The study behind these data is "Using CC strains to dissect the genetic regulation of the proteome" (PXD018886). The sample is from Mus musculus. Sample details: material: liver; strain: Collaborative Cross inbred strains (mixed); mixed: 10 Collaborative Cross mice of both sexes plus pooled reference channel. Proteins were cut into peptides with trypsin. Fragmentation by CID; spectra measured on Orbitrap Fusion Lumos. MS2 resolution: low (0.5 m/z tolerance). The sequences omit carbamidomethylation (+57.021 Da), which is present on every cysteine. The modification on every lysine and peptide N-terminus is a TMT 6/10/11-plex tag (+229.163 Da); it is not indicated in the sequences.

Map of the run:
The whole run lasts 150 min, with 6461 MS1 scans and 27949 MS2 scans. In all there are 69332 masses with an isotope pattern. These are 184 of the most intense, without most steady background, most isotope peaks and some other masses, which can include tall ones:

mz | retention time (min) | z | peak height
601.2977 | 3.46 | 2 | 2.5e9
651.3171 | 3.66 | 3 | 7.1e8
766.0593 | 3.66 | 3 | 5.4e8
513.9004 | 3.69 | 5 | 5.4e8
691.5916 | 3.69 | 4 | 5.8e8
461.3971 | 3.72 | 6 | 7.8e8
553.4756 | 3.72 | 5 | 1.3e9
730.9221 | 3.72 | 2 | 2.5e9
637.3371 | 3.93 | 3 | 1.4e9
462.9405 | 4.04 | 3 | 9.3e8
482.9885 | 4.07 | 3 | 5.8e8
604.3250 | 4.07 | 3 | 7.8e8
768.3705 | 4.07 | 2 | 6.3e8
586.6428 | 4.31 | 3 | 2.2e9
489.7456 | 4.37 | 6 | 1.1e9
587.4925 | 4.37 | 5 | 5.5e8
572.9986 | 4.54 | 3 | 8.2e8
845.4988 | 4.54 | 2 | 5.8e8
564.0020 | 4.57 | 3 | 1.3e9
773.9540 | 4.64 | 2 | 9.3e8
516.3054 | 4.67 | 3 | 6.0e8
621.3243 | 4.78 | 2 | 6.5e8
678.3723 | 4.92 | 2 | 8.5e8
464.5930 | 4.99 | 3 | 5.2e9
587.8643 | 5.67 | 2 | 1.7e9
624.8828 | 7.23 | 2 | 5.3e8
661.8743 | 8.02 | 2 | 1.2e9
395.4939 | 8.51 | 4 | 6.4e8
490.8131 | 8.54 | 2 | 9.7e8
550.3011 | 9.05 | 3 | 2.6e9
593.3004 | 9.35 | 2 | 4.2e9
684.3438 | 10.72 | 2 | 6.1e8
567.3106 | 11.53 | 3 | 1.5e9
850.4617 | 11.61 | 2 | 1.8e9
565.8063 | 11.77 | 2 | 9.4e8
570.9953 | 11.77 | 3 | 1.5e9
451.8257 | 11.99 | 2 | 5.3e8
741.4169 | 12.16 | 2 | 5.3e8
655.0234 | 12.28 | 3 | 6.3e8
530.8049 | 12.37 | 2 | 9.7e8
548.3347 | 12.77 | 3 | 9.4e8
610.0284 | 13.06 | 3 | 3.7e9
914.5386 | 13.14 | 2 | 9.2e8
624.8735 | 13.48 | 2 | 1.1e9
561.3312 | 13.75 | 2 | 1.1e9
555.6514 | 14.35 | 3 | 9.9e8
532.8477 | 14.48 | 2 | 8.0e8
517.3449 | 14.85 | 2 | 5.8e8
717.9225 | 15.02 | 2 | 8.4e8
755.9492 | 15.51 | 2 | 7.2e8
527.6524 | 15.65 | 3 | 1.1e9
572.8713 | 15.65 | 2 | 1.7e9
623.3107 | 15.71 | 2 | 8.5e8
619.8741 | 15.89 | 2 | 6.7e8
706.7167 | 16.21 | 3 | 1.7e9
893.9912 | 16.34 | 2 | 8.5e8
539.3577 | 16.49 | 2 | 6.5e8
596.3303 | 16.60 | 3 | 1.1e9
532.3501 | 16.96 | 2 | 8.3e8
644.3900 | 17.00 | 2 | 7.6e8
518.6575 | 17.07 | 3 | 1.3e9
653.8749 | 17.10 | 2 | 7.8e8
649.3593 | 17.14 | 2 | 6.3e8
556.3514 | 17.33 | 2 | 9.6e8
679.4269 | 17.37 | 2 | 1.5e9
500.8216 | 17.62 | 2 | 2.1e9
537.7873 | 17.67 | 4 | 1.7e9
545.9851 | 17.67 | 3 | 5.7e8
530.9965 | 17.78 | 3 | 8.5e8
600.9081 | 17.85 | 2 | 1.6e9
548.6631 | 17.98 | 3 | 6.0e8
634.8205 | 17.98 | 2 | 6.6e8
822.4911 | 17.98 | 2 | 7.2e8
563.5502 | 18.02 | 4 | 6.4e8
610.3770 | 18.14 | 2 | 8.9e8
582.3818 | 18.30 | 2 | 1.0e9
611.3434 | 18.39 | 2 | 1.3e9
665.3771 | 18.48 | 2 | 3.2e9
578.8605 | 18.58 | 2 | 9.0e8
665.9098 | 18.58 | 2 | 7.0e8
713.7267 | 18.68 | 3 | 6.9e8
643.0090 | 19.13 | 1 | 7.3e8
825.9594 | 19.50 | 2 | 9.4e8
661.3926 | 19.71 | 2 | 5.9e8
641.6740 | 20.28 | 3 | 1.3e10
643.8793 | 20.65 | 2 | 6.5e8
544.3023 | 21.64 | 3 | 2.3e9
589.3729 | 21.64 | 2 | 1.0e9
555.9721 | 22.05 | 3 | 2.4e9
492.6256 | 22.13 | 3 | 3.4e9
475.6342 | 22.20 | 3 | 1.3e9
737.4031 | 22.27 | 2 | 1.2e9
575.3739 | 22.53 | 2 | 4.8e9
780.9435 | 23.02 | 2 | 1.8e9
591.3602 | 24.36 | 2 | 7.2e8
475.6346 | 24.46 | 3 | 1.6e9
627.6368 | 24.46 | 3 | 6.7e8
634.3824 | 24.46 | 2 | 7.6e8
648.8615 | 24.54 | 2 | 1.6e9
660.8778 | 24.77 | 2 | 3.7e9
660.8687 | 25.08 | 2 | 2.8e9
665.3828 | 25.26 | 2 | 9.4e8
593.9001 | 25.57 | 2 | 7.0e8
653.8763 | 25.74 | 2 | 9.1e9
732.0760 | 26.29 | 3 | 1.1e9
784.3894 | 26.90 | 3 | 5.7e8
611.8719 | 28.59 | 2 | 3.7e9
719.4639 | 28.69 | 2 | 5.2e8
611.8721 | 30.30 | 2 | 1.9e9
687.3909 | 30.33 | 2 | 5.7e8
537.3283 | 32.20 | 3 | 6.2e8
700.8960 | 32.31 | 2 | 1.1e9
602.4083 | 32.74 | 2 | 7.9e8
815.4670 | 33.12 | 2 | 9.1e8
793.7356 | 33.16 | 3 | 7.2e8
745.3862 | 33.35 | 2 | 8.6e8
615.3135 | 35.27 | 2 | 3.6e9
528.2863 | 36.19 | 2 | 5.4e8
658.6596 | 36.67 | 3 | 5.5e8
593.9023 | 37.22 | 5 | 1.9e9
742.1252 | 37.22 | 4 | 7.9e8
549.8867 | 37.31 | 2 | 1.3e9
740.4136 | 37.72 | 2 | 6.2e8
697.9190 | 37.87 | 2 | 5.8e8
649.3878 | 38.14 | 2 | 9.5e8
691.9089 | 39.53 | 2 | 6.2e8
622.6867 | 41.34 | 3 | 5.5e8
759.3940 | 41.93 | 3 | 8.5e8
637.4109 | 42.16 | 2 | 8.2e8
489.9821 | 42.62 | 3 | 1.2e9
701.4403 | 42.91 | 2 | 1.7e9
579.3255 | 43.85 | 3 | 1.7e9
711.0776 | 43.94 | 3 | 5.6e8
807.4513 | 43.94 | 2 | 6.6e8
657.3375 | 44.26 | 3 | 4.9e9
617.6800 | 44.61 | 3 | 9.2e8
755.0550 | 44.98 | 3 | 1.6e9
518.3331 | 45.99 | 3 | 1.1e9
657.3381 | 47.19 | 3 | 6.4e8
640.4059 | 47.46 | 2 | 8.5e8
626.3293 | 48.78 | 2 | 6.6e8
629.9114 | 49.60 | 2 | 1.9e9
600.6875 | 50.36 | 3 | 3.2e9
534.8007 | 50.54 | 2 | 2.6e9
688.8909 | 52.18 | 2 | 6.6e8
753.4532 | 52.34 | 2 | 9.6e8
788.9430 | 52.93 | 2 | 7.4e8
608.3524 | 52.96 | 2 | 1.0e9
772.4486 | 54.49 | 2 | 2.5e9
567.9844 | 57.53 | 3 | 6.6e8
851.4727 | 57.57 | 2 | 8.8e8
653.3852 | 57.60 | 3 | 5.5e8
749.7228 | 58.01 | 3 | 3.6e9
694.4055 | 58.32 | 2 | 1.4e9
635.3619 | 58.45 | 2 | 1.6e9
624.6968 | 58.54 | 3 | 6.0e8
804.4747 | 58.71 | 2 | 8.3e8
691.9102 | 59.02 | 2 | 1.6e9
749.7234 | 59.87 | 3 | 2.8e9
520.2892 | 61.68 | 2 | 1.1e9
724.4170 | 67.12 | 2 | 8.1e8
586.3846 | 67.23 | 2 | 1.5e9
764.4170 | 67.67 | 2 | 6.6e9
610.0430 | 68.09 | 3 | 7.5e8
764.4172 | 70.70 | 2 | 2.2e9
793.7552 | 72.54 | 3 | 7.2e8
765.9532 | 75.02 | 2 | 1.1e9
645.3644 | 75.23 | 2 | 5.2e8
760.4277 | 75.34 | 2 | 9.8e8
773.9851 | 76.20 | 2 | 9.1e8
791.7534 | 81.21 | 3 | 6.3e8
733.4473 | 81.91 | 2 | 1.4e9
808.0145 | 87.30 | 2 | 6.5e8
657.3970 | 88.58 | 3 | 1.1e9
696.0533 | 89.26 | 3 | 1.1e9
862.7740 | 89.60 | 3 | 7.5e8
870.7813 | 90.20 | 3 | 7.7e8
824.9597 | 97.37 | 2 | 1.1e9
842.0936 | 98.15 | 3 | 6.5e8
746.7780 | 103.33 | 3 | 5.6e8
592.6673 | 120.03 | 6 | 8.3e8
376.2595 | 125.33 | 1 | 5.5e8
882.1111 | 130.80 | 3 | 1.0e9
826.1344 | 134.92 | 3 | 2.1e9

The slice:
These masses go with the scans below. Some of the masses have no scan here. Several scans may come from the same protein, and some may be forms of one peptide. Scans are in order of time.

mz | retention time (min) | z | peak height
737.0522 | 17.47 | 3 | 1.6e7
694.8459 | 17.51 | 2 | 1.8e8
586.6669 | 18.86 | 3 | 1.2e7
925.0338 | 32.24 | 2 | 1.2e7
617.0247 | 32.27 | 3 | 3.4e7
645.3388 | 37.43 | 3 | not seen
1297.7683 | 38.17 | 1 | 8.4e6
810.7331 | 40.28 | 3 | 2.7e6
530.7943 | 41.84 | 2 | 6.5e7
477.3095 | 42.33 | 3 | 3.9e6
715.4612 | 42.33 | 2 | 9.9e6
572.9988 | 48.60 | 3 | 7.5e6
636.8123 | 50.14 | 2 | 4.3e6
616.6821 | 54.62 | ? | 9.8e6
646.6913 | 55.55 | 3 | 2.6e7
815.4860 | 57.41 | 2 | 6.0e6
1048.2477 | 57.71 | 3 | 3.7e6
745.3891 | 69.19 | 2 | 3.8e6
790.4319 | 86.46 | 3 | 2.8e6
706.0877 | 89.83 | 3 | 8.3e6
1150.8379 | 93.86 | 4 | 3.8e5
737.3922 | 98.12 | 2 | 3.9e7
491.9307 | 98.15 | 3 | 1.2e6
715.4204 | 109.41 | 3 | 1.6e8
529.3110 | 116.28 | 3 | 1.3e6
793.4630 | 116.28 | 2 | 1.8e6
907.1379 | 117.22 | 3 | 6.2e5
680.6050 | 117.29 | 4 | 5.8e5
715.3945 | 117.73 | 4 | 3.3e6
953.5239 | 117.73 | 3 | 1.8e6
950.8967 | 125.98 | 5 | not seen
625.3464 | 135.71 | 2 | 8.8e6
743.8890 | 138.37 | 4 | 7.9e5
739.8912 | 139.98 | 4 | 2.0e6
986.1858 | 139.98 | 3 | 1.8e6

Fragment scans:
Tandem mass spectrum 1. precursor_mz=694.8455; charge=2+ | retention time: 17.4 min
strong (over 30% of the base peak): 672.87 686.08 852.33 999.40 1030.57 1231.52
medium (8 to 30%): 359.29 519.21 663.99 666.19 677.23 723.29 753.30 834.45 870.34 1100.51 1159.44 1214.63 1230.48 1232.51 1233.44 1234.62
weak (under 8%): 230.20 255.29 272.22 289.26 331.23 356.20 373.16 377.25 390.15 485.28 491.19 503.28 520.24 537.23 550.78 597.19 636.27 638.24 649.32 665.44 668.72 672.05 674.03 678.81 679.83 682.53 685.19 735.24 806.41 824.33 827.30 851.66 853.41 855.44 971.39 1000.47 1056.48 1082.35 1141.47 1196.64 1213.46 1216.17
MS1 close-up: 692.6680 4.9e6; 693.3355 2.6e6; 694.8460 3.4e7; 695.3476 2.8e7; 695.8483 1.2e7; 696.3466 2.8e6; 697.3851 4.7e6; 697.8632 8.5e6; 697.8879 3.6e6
Ions assigned:
289.26: y2
390.15: y3
537.23: y4
636.27: y5
723.29: y6
870.34: y7
1030.57: y8
359.29: b1
519.21: b2
666.19: b3
753.30: b4
852.33: b5
999.40: b6
1100.51: b7
1214.63: b8
373.16: y3-NH3
735.24: b4-H2O
834.45: b5-H2O
1196.64: b8-H2O
331.23: a1
491.19: a2
638.24: a3
824.33: a5
686.08: parent-H2O++
1000.47: b6 iso1
Possible identities: {"ECFSVFTNR": "99%"}

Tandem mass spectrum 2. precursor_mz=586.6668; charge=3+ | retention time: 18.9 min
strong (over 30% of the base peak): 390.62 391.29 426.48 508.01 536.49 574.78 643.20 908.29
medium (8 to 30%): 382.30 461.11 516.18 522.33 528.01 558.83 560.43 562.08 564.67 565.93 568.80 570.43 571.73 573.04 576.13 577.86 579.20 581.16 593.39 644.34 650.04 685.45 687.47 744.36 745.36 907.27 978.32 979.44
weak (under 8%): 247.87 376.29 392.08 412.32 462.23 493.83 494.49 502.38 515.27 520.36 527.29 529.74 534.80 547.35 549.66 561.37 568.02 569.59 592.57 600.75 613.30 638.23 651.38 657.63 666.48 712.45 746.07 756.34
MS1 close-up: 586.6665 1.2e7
Ions assigned:
461.11: y4
687.47: y6
744.36: y7
907.27: y8
978.32: y9
515.27: b3
643.20: b4
390.62: b5++
426.48: b6++
508.01: b7++
536.49: b8++
462.23: y4 iso1
644.34: b4 iso1
979.44: y9 iso1
Possible identities: {"TAIQHAYGLLASQR": "90%"}

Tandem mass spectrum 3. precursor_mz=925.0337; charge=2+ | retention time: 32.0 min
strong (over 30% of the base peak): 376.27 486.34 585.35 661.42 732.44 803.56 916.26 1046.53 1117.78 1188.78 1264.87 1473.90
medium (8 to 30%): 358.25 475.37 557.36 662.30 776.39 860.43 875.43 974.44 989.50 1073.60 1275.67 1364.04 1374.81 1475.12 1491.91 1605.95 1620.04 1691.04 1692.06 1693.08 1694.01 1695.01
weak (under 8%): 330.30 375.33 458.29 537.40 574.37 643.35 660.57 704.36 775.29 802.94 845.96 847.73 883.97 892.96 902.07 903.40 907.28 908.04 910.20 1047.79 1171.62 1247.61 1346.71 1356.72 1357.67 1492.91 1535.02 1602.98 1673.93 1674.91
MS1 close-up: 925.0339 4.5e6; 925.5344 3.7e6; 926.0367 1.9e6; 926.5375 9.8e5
Ions assigned:
376.27: y1
475.37: y2
574.37: y3
661.42: y4
776.39: y5
875.43: y6
989.50: y7
1046.53: y8
1117.78: y9
1264.87: y10
1364.04: y11
1491.91: y12
358.25: b1
486.34: b2
585.35: b3
732.44: b4
803.56: b5
860.43: b6
974.44: b7
1073.60: b8
1188.78: b9
1275.67: b10
1374.81: b11
1473.90: b12
643.35: y4-H2O
1171.62: b9-NH3
1356.72: b11-H2O
330.30: a1
704.36: a4
557.36: a3 or y3-NH3
916.26: parent-H2O++
662.30: y4 iso1
1492.91: y12 iso1
Possible identities: {"QQVFAGNVDSVVK": "99%"}

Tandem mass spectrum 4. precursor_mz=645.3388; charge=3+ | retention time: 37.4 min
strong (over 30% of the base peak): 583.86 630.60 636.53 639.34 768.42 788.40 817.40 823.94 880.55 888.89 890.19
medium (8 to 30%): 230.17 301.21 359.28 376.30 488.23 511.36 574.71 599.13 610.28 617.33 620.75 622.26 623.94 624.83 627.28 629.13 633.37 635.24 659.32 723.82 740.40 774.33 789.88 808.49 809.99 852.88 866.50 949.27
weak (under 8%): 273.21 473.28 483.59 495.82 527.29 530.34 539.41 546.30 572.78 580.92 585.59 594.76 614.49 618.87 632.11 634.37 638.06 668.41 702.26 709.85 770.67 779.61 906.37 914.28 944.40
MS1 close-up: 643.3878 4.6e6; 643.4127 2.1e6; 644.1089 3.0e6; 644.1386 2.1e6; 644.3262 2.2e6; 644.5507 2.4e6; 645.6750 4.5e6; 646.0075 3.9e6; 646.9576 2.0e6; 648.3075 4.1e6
Ions assigned:
359.28: y3
488.23: y4
617.33: y5
527.29: y9++
817.40: y14++
301.21: b1
511.36: b3
659.32: b10++
723.82: b11++
788.40: b12++
823.94: b13++
880.55: b14++
808.49: y14-H2O++
273.21: a1
740.40: a5
583.86: y10++ or b9++
768.42: b5 or y6
Possible identities: {"APLQELSPTEEEALR, carrying a sodium ion in place of a proton (+21.982 Da) at an undetermined site": "90%"}

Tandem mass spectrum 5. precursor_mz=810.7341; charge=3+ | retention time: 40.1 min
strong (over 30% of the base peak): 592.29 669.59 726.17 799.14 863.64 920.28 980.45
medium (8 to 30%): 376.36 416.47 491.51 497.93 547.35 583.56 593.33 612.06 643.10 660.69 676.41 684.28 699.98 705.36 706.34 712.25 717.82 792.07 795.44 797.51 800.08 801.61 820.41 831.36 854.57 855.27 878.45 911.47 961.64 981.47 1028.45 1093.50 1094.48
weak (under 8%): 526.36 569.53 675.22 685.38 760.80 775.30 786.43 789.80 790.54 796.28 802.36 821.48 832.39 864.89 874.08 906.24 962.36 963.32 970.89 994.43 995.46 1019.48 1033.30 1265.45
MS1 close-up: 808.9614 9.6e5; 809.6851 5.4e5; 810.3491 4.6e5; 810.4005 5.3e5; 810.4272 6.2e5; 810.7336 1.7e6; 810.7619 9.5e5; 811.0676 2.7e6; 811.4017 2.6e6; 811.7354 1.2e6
Ions assigned:
376.36: y1
592.29: y3
705.36: y4
820.41: y5
980.45: y6
1093.50: y7
1265.45: y9
874.08: y13++
684.28: b4
831.36: b5
416.47: b5++
994.43: b6
497.93: b6++
526.36: b7++
583.56: b8++
612.06: b9++
669.59: b10++
726.17: b11++
863.64: b13++
920.28: b14++
970.89: b15++
1028.45: b16++
854.57: b13-H2O++
961.64: b15-H2O++
547.35: b3 or y7++
593.33: y3 iso1
685.38: b4 iso1
706.34: y4 iso1
821.48: y5 iso1
832.39: b5 iso1
981.47: y6 iso1
995.46: b6 iso1
1094.48: y7 iso1
Possible identities: {"MVSHFYGNGDICDITDK": "99%"}

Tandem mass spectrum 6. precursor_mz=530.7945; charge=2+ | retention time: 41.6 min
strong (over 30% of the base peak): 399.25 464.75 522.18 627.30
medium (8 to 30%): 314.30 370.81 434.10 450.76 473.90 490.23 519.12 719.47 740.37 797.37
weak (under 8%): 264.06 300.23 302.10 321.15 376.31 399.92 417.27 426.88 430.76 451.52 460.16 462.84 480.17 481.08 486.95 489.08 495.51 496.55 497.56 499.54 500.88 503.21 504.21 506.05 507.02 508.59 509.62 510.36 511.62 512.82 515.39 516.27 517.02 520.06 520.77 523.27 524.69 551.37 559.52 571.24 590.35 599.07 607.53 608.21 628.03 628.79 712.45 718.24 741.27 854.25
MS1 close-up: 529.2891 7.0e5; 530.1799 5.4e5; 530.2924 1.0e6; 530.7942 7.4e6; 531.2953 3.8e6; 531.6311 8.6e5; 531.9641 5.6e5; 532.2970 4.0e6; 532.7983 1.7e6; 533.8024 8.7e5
Ions assigned:
264.06: y2
321.15: y3
434.10: y4
490.23: b2
627.30: b3
740.37: b4
370.81: b4++
797.37: b5
399.25: b5++
464.75: b6++
522.18: parent-H2O++
741.27: b4 iso1
Possible identities: {"LFHLGMN": "99%"}

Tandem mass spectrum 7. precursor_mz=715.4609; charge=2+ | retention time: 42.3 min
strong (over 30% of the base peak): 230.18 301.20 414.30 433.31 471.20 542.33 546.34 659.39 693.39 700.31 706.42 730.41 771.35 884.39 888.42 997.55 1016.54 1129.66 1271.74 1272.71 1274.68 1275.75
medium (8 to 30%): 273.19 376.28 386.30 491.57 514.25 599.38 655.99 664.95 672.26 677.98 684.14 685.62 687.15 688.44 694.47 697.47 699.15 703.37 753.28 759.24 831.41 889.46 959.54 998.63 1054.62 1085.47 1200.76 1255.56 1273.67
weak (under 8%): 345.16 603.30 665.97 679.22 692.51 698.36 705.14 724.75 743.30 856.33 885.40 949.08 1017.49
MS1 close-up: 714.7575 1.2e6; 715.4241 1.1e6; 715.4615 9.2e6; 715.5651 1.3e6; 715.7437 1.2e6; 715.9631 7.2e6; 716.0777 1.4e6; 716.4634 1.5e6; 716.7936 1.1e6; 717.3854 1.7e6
Ions assigned:
376.28: y1
433.31: y2
546.34: y3
659.39: y4
730.41: y5
831.41: y6
888.42: y7
959.54: y8
1016.54: y9
1129.66: y10
301.20: b1
414.30: b2
471.20: b3
542.33: b4
599.38: b5
700.31: b6
771.35: b7
884.39: b8
997.55: b9
1054.62: b10
753.28: b7-H2O
273.19: a1
386.30: a2
514.25: a4
743.30: a7
706.42: parent-H2O++
885.40: b8 iso1
889.46: y7 iso1
998.63: b9 iso1
1017.49: y9 iso1
Possible identities: {"ALGAGTALLGK": "99%"}

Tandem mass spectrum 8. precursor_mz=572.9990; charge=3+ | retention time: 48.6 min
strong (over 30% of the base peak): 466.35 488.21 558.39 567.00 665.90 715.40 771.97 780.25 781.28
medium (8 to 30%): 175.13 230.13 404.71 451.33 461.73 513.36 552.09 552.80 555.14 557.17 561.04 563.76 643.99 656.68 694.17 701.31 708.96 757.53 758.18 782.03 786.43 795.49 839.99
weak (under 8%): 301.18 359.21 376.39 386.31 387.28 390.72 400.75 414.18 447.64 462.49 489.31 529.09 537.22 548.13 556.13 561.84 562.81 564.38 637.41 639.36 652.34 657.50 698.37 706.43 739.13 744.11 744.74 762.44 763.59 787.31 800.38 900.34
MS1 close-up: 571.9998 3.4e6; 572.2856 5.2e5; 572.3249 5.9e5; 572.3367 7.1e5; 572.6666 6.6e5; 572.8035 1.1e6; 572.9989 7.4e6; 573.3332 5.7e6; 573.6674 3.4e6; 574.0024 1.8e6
Ions assigned: none
Possible identities: no confident match

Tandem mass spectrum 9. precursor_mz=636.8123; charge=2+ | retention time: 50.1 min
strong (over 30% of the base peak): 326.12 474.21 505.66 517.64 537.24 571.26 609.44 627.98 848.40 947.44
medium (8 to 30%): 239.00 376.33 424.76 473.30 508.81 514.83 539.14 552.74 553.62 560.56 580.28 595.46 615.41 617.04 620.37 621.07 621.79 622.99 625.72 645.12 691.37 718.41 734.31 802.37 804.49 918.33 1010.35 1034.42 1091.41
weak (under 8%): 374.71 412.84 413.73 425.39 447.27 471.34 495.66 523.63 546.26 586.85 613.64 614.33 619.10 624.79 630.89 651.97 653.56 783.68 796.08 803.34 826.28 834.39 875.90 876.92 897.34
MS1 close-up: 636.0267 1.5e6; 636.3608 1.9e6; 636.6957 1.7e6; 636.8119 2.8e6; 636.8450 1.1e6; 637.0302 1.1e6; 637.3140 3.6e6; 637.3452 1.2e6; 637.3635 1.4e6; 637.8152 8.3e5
Ions assigned:
239.00: y2
326.12: y3
539.14: y5
734.31: b4
848.40: b5
947.44: b6
1034.42: b7
1091.41: b8
627.98: parent-H2O++
Possible identities: {"MEMINVSGY": "99%"}

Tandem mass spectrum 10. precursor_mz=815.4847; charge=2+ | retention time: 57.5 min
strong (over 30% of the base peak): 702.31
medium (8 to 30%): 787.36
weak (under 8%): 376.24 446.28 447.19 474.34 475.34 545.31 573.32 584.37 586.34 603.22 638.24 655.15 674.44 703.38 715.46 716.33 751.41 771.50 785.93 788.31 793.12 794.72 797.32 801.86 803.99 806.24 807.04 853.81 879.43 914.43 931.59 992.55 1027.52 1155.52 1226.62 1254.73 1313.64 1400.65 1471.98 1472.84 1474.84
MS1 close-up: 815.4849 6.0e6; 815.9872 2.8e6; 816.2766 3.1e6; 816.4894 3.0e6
Ions assigned:
603.22: y3
716.33: y4
879.43: y5
638.24: b4
751.41: b5
914.43: b6
1027.52: b7
1155.52: b8
1254.73: b9
Possible identities: {"SSSFLYLQVK": "99%"}

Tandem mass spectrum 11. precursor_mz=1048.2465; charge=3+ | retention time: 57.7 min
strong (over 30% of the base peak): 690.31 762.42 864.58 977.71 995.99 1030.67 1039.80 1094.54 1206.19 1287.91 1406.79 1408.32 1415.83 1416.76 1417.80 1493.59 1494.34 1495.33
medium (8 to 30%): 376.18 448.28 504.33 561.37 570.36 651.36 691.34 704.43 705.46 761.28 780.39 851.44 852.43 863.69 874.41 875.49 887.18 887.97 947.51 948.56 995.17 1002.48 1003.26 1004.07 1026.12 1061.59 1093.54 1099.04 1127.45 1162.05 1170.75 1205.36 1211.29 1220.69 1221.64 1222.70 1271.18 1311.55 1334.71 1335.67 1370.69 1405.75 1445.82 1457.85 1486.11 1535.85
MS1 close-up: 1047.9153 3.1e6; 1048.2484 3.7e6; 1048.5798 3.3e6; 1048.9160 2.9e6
Ions assigned:
376.18: y1
504.33: y2
704.43: y4
947.51: y7
1415.83: y11
887.18: y12++
995.17: y14++
570.36: b3
1370.69: b9
864.58: b10++
977.71: b12++
1099.04: b14++
1127.45: b15++
1170.75: b16++
1211.29: b17-H2O++
705.46: y4 iso1
948.56: y7 iso1
Possible identities: {"VLQYYQ(deam)ESEKPEELGSVTVQK": "70%", "VLQ(deam)YYQESEKPEELGSVTVQK": "15%", "VLQYYQESEKPEELGSVTVQK isolated at M+1": "5%"}

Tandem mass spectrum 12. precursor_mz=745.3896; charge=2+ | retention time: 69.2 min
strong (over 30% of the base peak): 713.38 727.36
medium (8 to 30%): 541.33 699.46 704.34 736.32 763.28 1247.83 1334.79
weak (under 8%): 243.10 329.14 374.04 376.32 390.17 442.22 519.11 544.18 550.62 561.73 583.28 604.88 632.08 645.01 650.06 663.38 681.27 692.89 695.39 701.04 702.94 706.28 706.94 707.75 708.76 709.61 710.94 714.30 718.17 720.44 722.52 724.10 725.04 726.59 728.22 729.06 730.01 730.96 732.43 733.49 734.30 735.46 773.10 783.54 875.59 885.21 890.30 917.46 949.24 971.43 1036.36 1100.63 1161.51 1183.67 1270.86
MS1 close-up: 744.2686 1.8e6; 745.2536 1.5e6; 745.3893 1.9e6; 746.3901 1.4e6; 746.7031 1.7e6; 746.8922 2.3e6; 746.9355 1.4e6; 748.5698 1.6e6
Ions assigned:
243.10: y2
390.17: y3
519.11: y4
763.28: y6
949.24: y7
1161.51: y9
329.14: b1
442.22: b2
541.33: b3
727.36: b4
971.43: b6
1100.63: b7
1247.83: b8
1334.79: b9
699.46: a4
736.32: parent-H2O++
728.22: b4 iso1
Possible identities: {"VLVWPM(ox)EFSH": "95%"}

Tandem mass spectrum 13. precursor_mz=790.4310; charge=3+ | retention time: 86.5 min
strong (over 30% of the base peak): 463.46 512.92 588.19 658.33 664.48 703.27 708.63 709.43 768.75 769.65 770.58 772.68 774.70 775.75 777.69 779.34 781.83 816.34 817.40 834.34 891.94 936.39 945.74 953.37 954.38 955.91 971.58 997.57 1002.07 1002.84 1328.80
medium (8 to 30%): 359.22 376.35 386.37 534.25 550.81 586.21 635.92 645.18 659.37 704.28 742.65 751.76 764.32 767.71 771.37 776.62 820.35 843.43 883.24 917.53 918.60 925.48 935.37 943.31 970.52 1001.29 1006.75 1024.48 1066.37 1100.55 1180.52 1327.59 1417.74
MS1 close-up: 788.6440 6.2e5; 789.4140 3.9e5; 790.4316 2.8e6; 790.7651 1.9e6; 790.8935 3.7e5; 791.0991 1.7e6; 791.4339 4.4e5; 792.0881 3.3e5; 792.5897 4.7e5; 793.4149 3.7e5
Ions assigned:
359.22: y3
588.19: y5
703.27: y6
816.34: y7
953.37: y8
1066.37: y9
1180.52: y10
1327.59: y11
664.48: y11++
764.32: y13++
658.33: b5
386.37: b6++
777.69: b13++
834.34: b14++
955.91: b16++
925.48: b8-H2O
1024.48: b9-H2O
586.21: b10-H2O++
891.94: y16++ or b15++
935.37: y8-H2O or y17++
659.37: b5 iso1
704.28: y6 iso1
Possible identities: {"AAQSALATVFNLHLDQTPSR": "99%"}

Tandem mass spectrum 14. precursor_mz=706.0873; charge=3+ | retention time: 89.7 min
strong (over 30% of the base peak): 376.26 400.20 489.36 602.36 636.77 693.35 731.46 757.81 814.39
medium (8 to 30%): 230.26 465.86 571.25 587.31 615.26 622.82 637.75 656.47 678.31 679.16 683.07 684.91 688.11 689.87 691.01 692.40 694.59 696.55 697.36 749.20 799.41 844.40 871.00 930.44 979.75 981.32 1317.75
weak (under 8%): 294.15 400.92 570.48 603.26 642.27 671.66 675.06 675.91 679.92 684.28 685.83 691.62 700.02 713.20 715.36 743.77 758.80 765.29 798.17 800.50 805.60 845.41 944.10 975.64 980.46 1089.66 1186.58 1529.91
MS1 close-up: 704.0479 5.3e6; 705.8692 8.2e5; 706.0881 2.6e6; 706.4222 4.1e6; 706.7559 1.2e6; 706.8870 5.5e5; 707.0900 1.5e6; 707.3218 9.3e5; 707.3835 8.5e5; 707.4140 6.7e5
Ions assigned:
376.26: y1
489.36: y2
602.36: y3
731.46: y4
844.40: y5
975.64: y6
1089.66: y7
1186.58: y8
1317.75: y9
1529.91: y11
765.29: y11++
587.31: b1
294.15: b1++
799.41: b3
400.20: b3++
930.44: b4
465.86: b4++
571.25: b6++
636.77: b7++
693.35: b8++
757.81: b9++
814.39: b10++
871.00: b11++
805.60: b10-H2O++
656.47: a2
749.20: b9-H2O++ or b9-NH3++
700.02: parent-H2O+++
603.26: y3 iso1
800.50: b3 iso1
845.41: y5 iso1
Possible identities: {"KPDMPNMLEILK": "99%"}

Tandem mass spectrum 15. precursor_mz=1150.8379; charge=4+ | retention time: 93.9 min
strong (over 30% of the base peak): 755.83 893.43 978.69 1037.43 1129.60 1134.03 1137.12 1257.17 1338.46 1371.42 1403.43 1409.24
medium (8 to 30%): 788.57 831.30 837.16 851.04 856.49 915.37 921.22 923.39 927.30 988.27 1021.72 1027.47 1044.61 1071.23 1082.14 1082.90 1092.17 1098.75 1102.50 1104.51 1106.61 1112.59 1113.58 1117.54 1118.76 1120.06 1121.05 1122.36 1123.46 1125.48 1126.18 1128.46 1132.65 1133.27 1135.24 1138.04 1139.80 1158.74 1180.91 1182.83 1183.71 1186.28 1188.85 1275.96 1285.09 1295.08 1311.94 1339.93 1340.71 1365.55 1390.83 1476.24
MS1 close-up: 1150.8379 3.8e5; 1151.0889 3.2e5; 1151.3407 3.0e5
Ions assigned:
831.30: y7
1044.61: y9
915.37: b7
978.69: b14++
1133.27: b17++
1182.83: b18++
1275.96: b19++
1339.93: b20++
1257.17: b31+++
1371.42: b34+++
Possible identities: {"AADEVAEGKLNDHFPLVVWQTGSGTQTNMNVNEVISNR isolated at M+1": "30%"}

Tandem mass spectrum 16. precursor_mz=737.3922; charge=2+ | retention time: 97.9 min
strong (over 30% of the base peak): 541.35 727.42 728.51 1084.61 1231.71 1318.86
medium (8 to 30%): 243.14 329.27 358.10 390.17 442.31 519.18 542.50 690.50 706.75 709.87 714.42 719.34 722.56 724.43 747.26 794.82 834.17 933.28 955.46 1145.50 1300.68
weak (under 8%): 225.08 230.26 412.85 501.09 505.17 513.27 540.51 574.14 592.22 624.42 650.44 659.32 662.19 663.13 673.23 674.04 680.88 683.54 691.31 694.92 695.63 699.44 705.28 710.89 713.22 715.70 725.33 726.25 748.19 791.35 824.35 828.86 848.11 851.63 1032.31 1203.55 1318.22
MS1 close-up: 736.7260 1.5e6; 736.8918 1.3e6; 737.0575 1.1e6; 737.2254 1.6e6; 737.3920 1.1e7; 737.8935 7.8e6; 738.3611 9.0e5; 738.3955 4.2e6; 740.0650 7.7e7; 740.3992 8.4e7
Compared with scan 12, the neutral mass is about 15.99 Da lighter. Recurring here: scan 12's b1, b2, b3, b4, y2, y3 and y4. Shifted by that mass: that scan's b6 to 955.46, b7 to 1084.61, b8 to 1231.71, b9 to 1318.86, y6 to 747.26.
Ions assigned:
243.14: y2
390.17: y3
519.18: y4
747.26: y6
933.28: y7
1145.50: y9
329.27: b1
442.31: b2
541.35: b3
727.42: b4
955.46: b6
1084.61: b7
1231.71: b8
1318.86: b9
225.08: y2-H2O
1300.68: b9-H2O
699.44: a4
542.50: b3 iso1
748.19: y6 iso1
Possible identities: {"VLVWPMEFSH": "99%"}

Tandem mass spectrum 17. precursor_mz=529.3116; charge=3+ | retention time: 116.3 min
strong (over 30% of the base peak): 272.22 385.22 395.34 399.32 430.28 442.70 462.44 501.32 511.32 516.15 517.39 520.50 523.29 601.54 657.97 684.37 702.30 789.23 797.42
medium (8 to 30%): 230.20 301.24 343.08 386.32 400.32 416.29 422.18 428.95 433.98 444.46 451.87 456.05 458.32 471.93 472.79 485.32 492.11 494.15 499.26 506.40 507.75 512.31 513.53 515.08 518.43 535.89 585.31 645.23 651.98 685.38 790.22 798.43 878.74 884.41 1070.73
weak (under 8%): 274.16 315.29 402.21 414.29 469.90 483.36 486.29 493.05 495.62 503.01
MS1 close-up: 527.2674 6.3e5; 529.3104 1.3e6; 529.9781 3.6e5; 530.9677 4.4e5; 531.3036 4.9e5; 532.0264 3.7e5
Ions assigned:
272.22: y2
385.22: y3
516.15: y4
645.23: y5
702.30: y6
789.23: y7
395.34: y7++
451.87: y8++
501.32: y9++
343.08: b1
456.05: b2
585.31: b3
684.37: b4
797.42: b5
884.41: b6
442.70: b6++
1070.73: b8
535.89: b8++
601.54: b9++
657.97: b10++
499.26: y4-NH3
433.98: b6-H2O++
462.44: b7-H2O++
315.29: a1
523.29: parent-H2O+++
386.32: y3 iso1
685.38: b4 iso1
790.22: y7 iso1
798.43: b5 iso1
Possible identities: {"LLEVLSGEMLPR": "99%"}

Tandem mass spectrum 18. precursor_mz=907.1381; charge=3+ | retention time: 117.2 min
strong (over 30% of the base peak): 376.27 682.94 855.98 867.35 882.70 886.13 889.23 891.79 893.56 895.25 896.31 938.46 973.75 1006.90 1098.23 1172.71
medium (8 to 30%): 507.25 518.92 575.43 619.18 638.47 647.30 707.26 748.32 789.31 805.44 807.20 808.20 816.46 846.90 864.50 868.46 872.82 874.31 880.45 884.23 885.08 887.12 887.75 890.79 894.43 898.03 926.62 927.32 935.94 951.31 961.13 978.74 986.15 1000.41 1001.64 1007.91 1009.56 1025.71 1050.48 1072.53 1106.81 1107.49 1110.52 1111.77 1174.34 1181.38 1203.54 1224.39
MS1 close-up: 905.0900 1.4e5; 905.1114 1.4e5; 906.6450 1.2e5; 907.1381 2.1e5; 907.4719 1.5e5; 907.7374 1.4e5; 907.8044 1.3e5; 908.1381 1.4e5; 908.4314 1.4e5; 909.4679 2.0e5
Ions assigned:
376.27: y1
507.25: y2
707.26: y4
867.35: y5
938.46: y6
1009.56: y7
1110.52: y8
1224.39: y9
807.20: y21+++
518.92: b8++
575.43: b9++
647.30: b11++
682.94: b12++
748.32: b13++
805.44: b14++
855.98: b15++
891.79: b16++
927.32: b17++
1006.90: b18++
1050.48: b19++
1107.49: b20++
1172.71: b21++
638.47: b11-H2O++
1098.23: b20-H2O++
868.46: y5 iso1
Possible identities: {"AAHDALVELSGAMNTAACSLMK": "99%"}

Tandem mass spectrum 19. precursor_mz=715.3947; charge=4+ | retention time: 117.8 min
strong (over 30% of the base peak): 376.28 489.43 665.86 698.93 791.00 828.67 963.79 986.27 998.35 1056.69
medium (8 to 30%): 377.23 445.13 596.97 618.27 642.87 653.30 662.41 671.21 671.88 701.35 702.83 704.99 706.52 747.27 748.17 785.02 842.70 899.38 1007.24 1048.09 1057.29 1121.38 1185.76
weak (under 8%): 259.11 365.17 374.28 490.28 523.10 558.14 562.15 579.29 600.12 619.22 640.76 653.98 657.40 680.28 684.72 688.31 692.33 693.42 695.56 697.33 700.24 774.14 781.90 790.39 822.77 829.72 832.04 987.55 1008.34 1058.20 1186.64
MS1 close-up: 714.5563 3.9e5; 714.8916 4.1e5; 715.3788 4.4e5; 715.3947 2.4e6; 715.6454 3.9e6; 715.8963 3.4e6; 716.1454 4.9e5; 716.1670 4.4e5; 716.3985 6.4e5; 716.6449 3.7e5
Ions assigned:
376.28: y1
489.43: y2
618.27: y3
747.27: y4
374.28: y4++
596.97: b10++
653.30: b11++
774.14: b13++
842.70: b14++
963.79: b16++
1007.24: b17++
1056.69: b18++
1121.38: b19++
1185.76: b20++
377.23: y1 iso1
490.28: y2 iso1
619.22: y3 iso1
Possible identities: {"EAAATATAEFLQLHLESVEELK": "90%"}

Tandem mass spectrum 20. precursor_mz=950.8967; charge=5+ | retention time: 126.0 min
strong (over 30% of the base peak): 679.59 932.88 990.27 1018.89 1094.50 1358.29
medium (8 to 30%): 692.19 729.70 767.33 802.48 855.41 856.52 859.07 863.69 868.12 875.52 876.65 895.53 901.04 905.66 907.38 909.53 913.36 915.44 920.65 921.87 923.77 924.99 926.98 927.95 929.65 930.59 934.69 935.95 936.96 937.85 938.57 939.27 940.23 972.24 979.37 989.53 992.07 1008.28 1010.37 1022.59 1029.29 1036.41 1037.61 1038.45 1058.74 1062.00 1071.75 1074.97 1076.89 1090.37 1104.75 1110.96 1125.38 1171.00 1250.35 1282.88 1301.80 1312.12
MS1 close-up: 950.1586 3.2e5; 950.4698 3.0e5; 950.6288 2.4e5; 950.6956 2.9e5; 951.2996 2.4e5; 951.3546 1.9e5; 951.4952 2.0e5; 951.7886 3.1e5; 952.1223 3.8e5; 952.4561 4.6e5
Ions assigned:
802.48: b14++
859.07: b15++
1037.61: b18++
1094.50: b19++
932.88: b25+++
1358.29: y23-H2O++
Possible identities: {"AFVTHGGANGVYEAIYHGIPMIGIPLFGEQHDNIAHM(ox)VAK isolated at M+1": "15%", "AFVTHGGANGVYEAIYHGIPM(ox)IGIPLFGEQHDNIAHMVAK isolated at M+1": "10%"}
Too few site-determining ions to place the modification firmly.

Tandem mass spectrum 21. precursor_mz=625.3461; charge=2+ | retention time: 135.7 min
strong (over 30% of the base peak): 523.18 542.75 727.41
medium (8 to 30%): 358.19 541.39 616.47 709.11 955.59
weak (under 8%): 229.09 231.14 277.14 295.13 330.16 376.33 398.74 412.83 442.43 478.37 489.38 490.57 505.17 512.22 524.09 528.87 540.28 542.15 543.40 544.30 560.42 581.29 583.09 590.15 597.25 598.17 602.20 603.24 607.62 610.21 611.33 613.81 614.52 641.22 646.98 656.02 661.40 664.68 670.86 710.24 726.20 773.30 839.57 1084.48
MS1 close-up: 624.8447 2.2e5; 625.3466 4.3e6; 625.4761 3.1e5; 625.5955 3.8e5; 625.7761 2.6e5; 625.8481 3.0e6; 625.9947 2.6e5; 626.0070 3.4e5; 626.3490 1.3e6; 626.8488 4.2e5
Relative to scan 16, the neutral mass is about 224.09 Da lighter. The peaks in common include scan 16's b3, b4, b6 and b7. Moved by the same mass: that scan's y4 to 295.13 (y2 here), y6 to 523.18 (y4 here), y7 to 709.11 (y5 here).
Ions assigned:
295.13: y2
523.18: y4
709.11: y5
541.39: b3
727.41: b4
955.59: b6
1084.48: b7
277.14: y2-H2O
616.47: parent-H2O++
524.09: y4 iso1
710.24: y5 iso1
Possible identities: {"VLVWPMEF": "99%"}

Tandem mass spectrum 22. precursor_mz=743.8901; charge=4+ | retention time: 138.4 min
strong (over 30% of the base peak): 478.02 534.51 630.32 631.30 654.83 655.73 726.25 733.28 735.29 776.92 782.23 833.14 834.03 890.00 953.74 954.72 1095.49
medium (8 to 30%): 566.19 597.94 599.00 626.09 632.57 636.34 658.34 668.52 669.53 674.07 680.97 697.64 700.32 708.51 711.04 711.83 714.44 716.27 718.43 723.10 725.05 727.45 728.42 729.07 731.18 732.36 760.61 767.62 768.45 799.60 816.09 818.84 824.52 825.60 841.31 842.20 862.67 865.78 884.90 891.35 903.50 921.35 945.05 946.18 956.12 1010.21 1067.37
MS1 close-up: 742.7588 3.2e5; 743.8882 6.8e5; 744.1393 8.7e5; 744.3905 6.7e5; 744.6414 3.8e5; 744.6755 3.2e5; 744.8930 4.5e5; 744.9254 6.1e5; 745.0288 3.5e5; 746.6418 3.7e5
Ions assigned:
726.25: y12++
833.14: y14++
953.74: y16++
1010.21: y17++
630.32: b4
862.67: b14++
631.30: b4 iso1
Possible identities: {"DDAVPNLIQLITNSVEM(ox)HAYTVQR": "90%"}

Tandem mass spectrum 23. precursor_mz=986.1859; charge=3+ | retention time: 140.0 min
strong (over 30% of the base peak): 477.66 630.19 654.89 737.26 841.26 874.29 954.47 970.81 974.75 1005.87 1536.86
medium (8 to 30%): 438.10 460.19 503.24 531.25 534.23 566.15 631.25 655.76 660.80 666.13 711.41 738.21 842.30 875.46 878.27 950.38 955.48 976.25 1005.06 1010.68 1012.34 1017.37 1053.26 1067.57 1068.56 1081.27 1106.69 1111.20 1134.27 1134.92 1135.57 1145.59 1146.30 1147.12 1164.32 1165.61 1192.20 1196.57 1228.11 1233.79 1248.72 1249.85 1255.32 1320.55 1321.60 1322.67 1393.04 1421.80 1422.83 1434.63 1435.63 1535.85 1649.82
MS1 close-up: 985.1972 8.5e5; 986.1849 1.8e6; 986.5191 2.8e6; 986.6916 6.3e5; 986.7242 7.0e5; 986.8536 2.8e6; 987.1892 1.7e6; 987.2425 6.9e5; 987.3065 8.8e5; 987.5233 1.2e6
Ions assigned:
666.13: y5
737.26: y6
874.29: y7
1134.27: y9
1320.55: y11
660.80: y11++
1434.63: y12
1164.32: y20++
460.19: b2
531.25: b3
630.19: b4
841.26: b6
954.47: b7
477.66: b7++
1067.57: b8
654.89: b10++
1421.80: b11
1146.30: b19++
503.24: y4 or a3
631.25: b4 iso1
738.21: y6 iso1
842.30: b6 iso1
875.46: y7 iso1
955.48: b7 iso1
1068.56: b8 iso1
1422.83: b11 iso1
1435.63: y12 iso1
Possible identities: {"DDAVPNLIQLITNSVEMHAYTVQR": "99%"}

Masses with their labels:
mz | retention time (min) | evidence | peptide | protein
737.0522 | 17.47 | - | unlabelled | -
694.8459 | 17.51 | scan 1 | ECFSVFTNR | Cyp3a11 (or a close relative)
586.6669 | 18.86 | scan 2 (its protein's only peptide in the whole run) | TAIQHAYGLLASQR | Tpcn1 (rests on one peptide)
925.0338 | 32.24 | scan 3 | QQVFAGNVDSVVK | Iqgap2
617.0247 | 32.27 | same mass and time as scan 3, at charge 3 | QQVFAGNVDSVVK | Iqgap2
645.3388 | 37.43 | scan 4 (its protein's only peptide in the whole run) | APLQELSPTEEEALR and a sodium ion in place of a proton (+21.982 Da), position not fixed by the fragments | Hoga1 (rests on one peptide)
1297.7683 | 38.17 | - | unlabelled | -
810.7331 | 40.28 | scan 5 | MVSHFYGNGDICDITDK | Erlec1
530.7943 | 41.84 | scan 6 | LFHLGMN | Sqor
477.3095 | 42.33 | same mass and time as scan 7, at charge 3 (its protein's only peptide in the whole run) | ALGAGTALLGK | Coq7 (rests on one peptide)
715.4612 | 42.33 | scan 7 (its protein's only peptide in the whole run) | ALGAGTALLGK | Coq7 (rests on one peptide)
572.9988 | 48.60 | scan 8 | unlabelled | -
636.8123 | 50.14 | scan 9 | MEMINVSGY | Lonp1
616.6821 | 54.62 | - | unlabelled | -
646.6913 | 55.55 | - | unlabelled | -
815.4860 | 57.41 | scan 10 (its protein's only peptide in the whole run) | SSSFLYLQVK | Htatip2 (rests on one peptide)
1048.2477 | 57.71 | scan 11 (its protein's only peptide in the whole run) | VLQYYQ(deam)ESEKPEELGSVTVQK (modification uncertain) | Mtch2 (rests on one peptide)
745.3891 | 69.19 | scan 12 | VLVWPM(ox)EFSH | Ugt2b17
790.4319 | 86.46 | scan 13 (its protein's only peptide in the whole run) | AAQSALATVFNLHLDQTPSR | Adarb1 (rests on one peptide)
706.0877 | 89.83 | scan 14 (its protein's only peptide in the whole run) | KPDMPNMLEILK | Mtfr1 (rests on one peptide)
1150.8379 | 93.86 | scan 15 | AADEVAEGKLNDHFPLVVWQTGSGTQTNMNVNEVISNR isolated at M+1 (only a guess) | Fh, if the peptide is right
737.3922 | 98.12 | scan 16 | VLVWPMEFSH | Ugt2b17
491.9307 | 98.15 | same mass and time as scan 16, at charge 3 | VLVWPMEFSH | Ugt2b17
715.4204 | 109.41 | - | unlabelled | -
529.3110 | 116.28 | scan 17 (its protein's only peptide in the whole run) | LLEVLSGEMLPR | Sptb (rests on one peptide)
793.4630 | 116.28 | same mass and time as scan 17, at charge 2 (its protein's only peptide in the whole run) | LLEVLSGEMLPR | Sptb (rests on one peptide)
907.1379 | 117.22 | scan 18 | AAHDALVELSGAMNTAACSLMK | Fh
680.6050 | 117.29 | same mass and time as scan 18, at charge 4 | AAHDALVELSGAMNTAACSLMK | Fh
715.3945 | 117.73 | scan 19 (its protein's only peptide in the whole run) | EAAATATAEFLQLHLESVEELK | Stx17 (rests on one peptide)
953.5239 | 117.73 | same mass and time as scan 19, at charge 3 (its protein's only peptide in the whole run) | EAAATATAEFLQLHLESVEELK | Stx17 (rests on one peptide)
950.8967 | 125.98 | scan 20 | AFVTHGGANGVYEAIYHGIPMIGIPLFGEQHDNIAHM(ox)VAK isolated at M+1 (only a guess) | Ugt2b17, if the peptide is right
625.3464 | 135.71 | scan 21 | VLVWPMEF | Ugt2b17
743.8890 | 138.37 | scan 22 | DDAVPNLIQLITNSVEM(ox)HAYTVQR | Ap1g1
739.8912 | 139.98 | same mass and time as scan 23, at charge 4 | DDAVPNLIQLITNSVEMHAYTVQR | Ap1g1
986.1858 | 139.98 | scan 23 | DDAVPNLIQLITNSVEMHAYTVQR | Ap1g1

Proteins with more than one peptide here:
- Scans 12, 16 and 21: 2 peptides of UDP-glucuronosyltransferase 2B17 (Ugt2b17, P17717). These scans cover residues 26-35 of its 530 residues. Scan 20 may belong here too.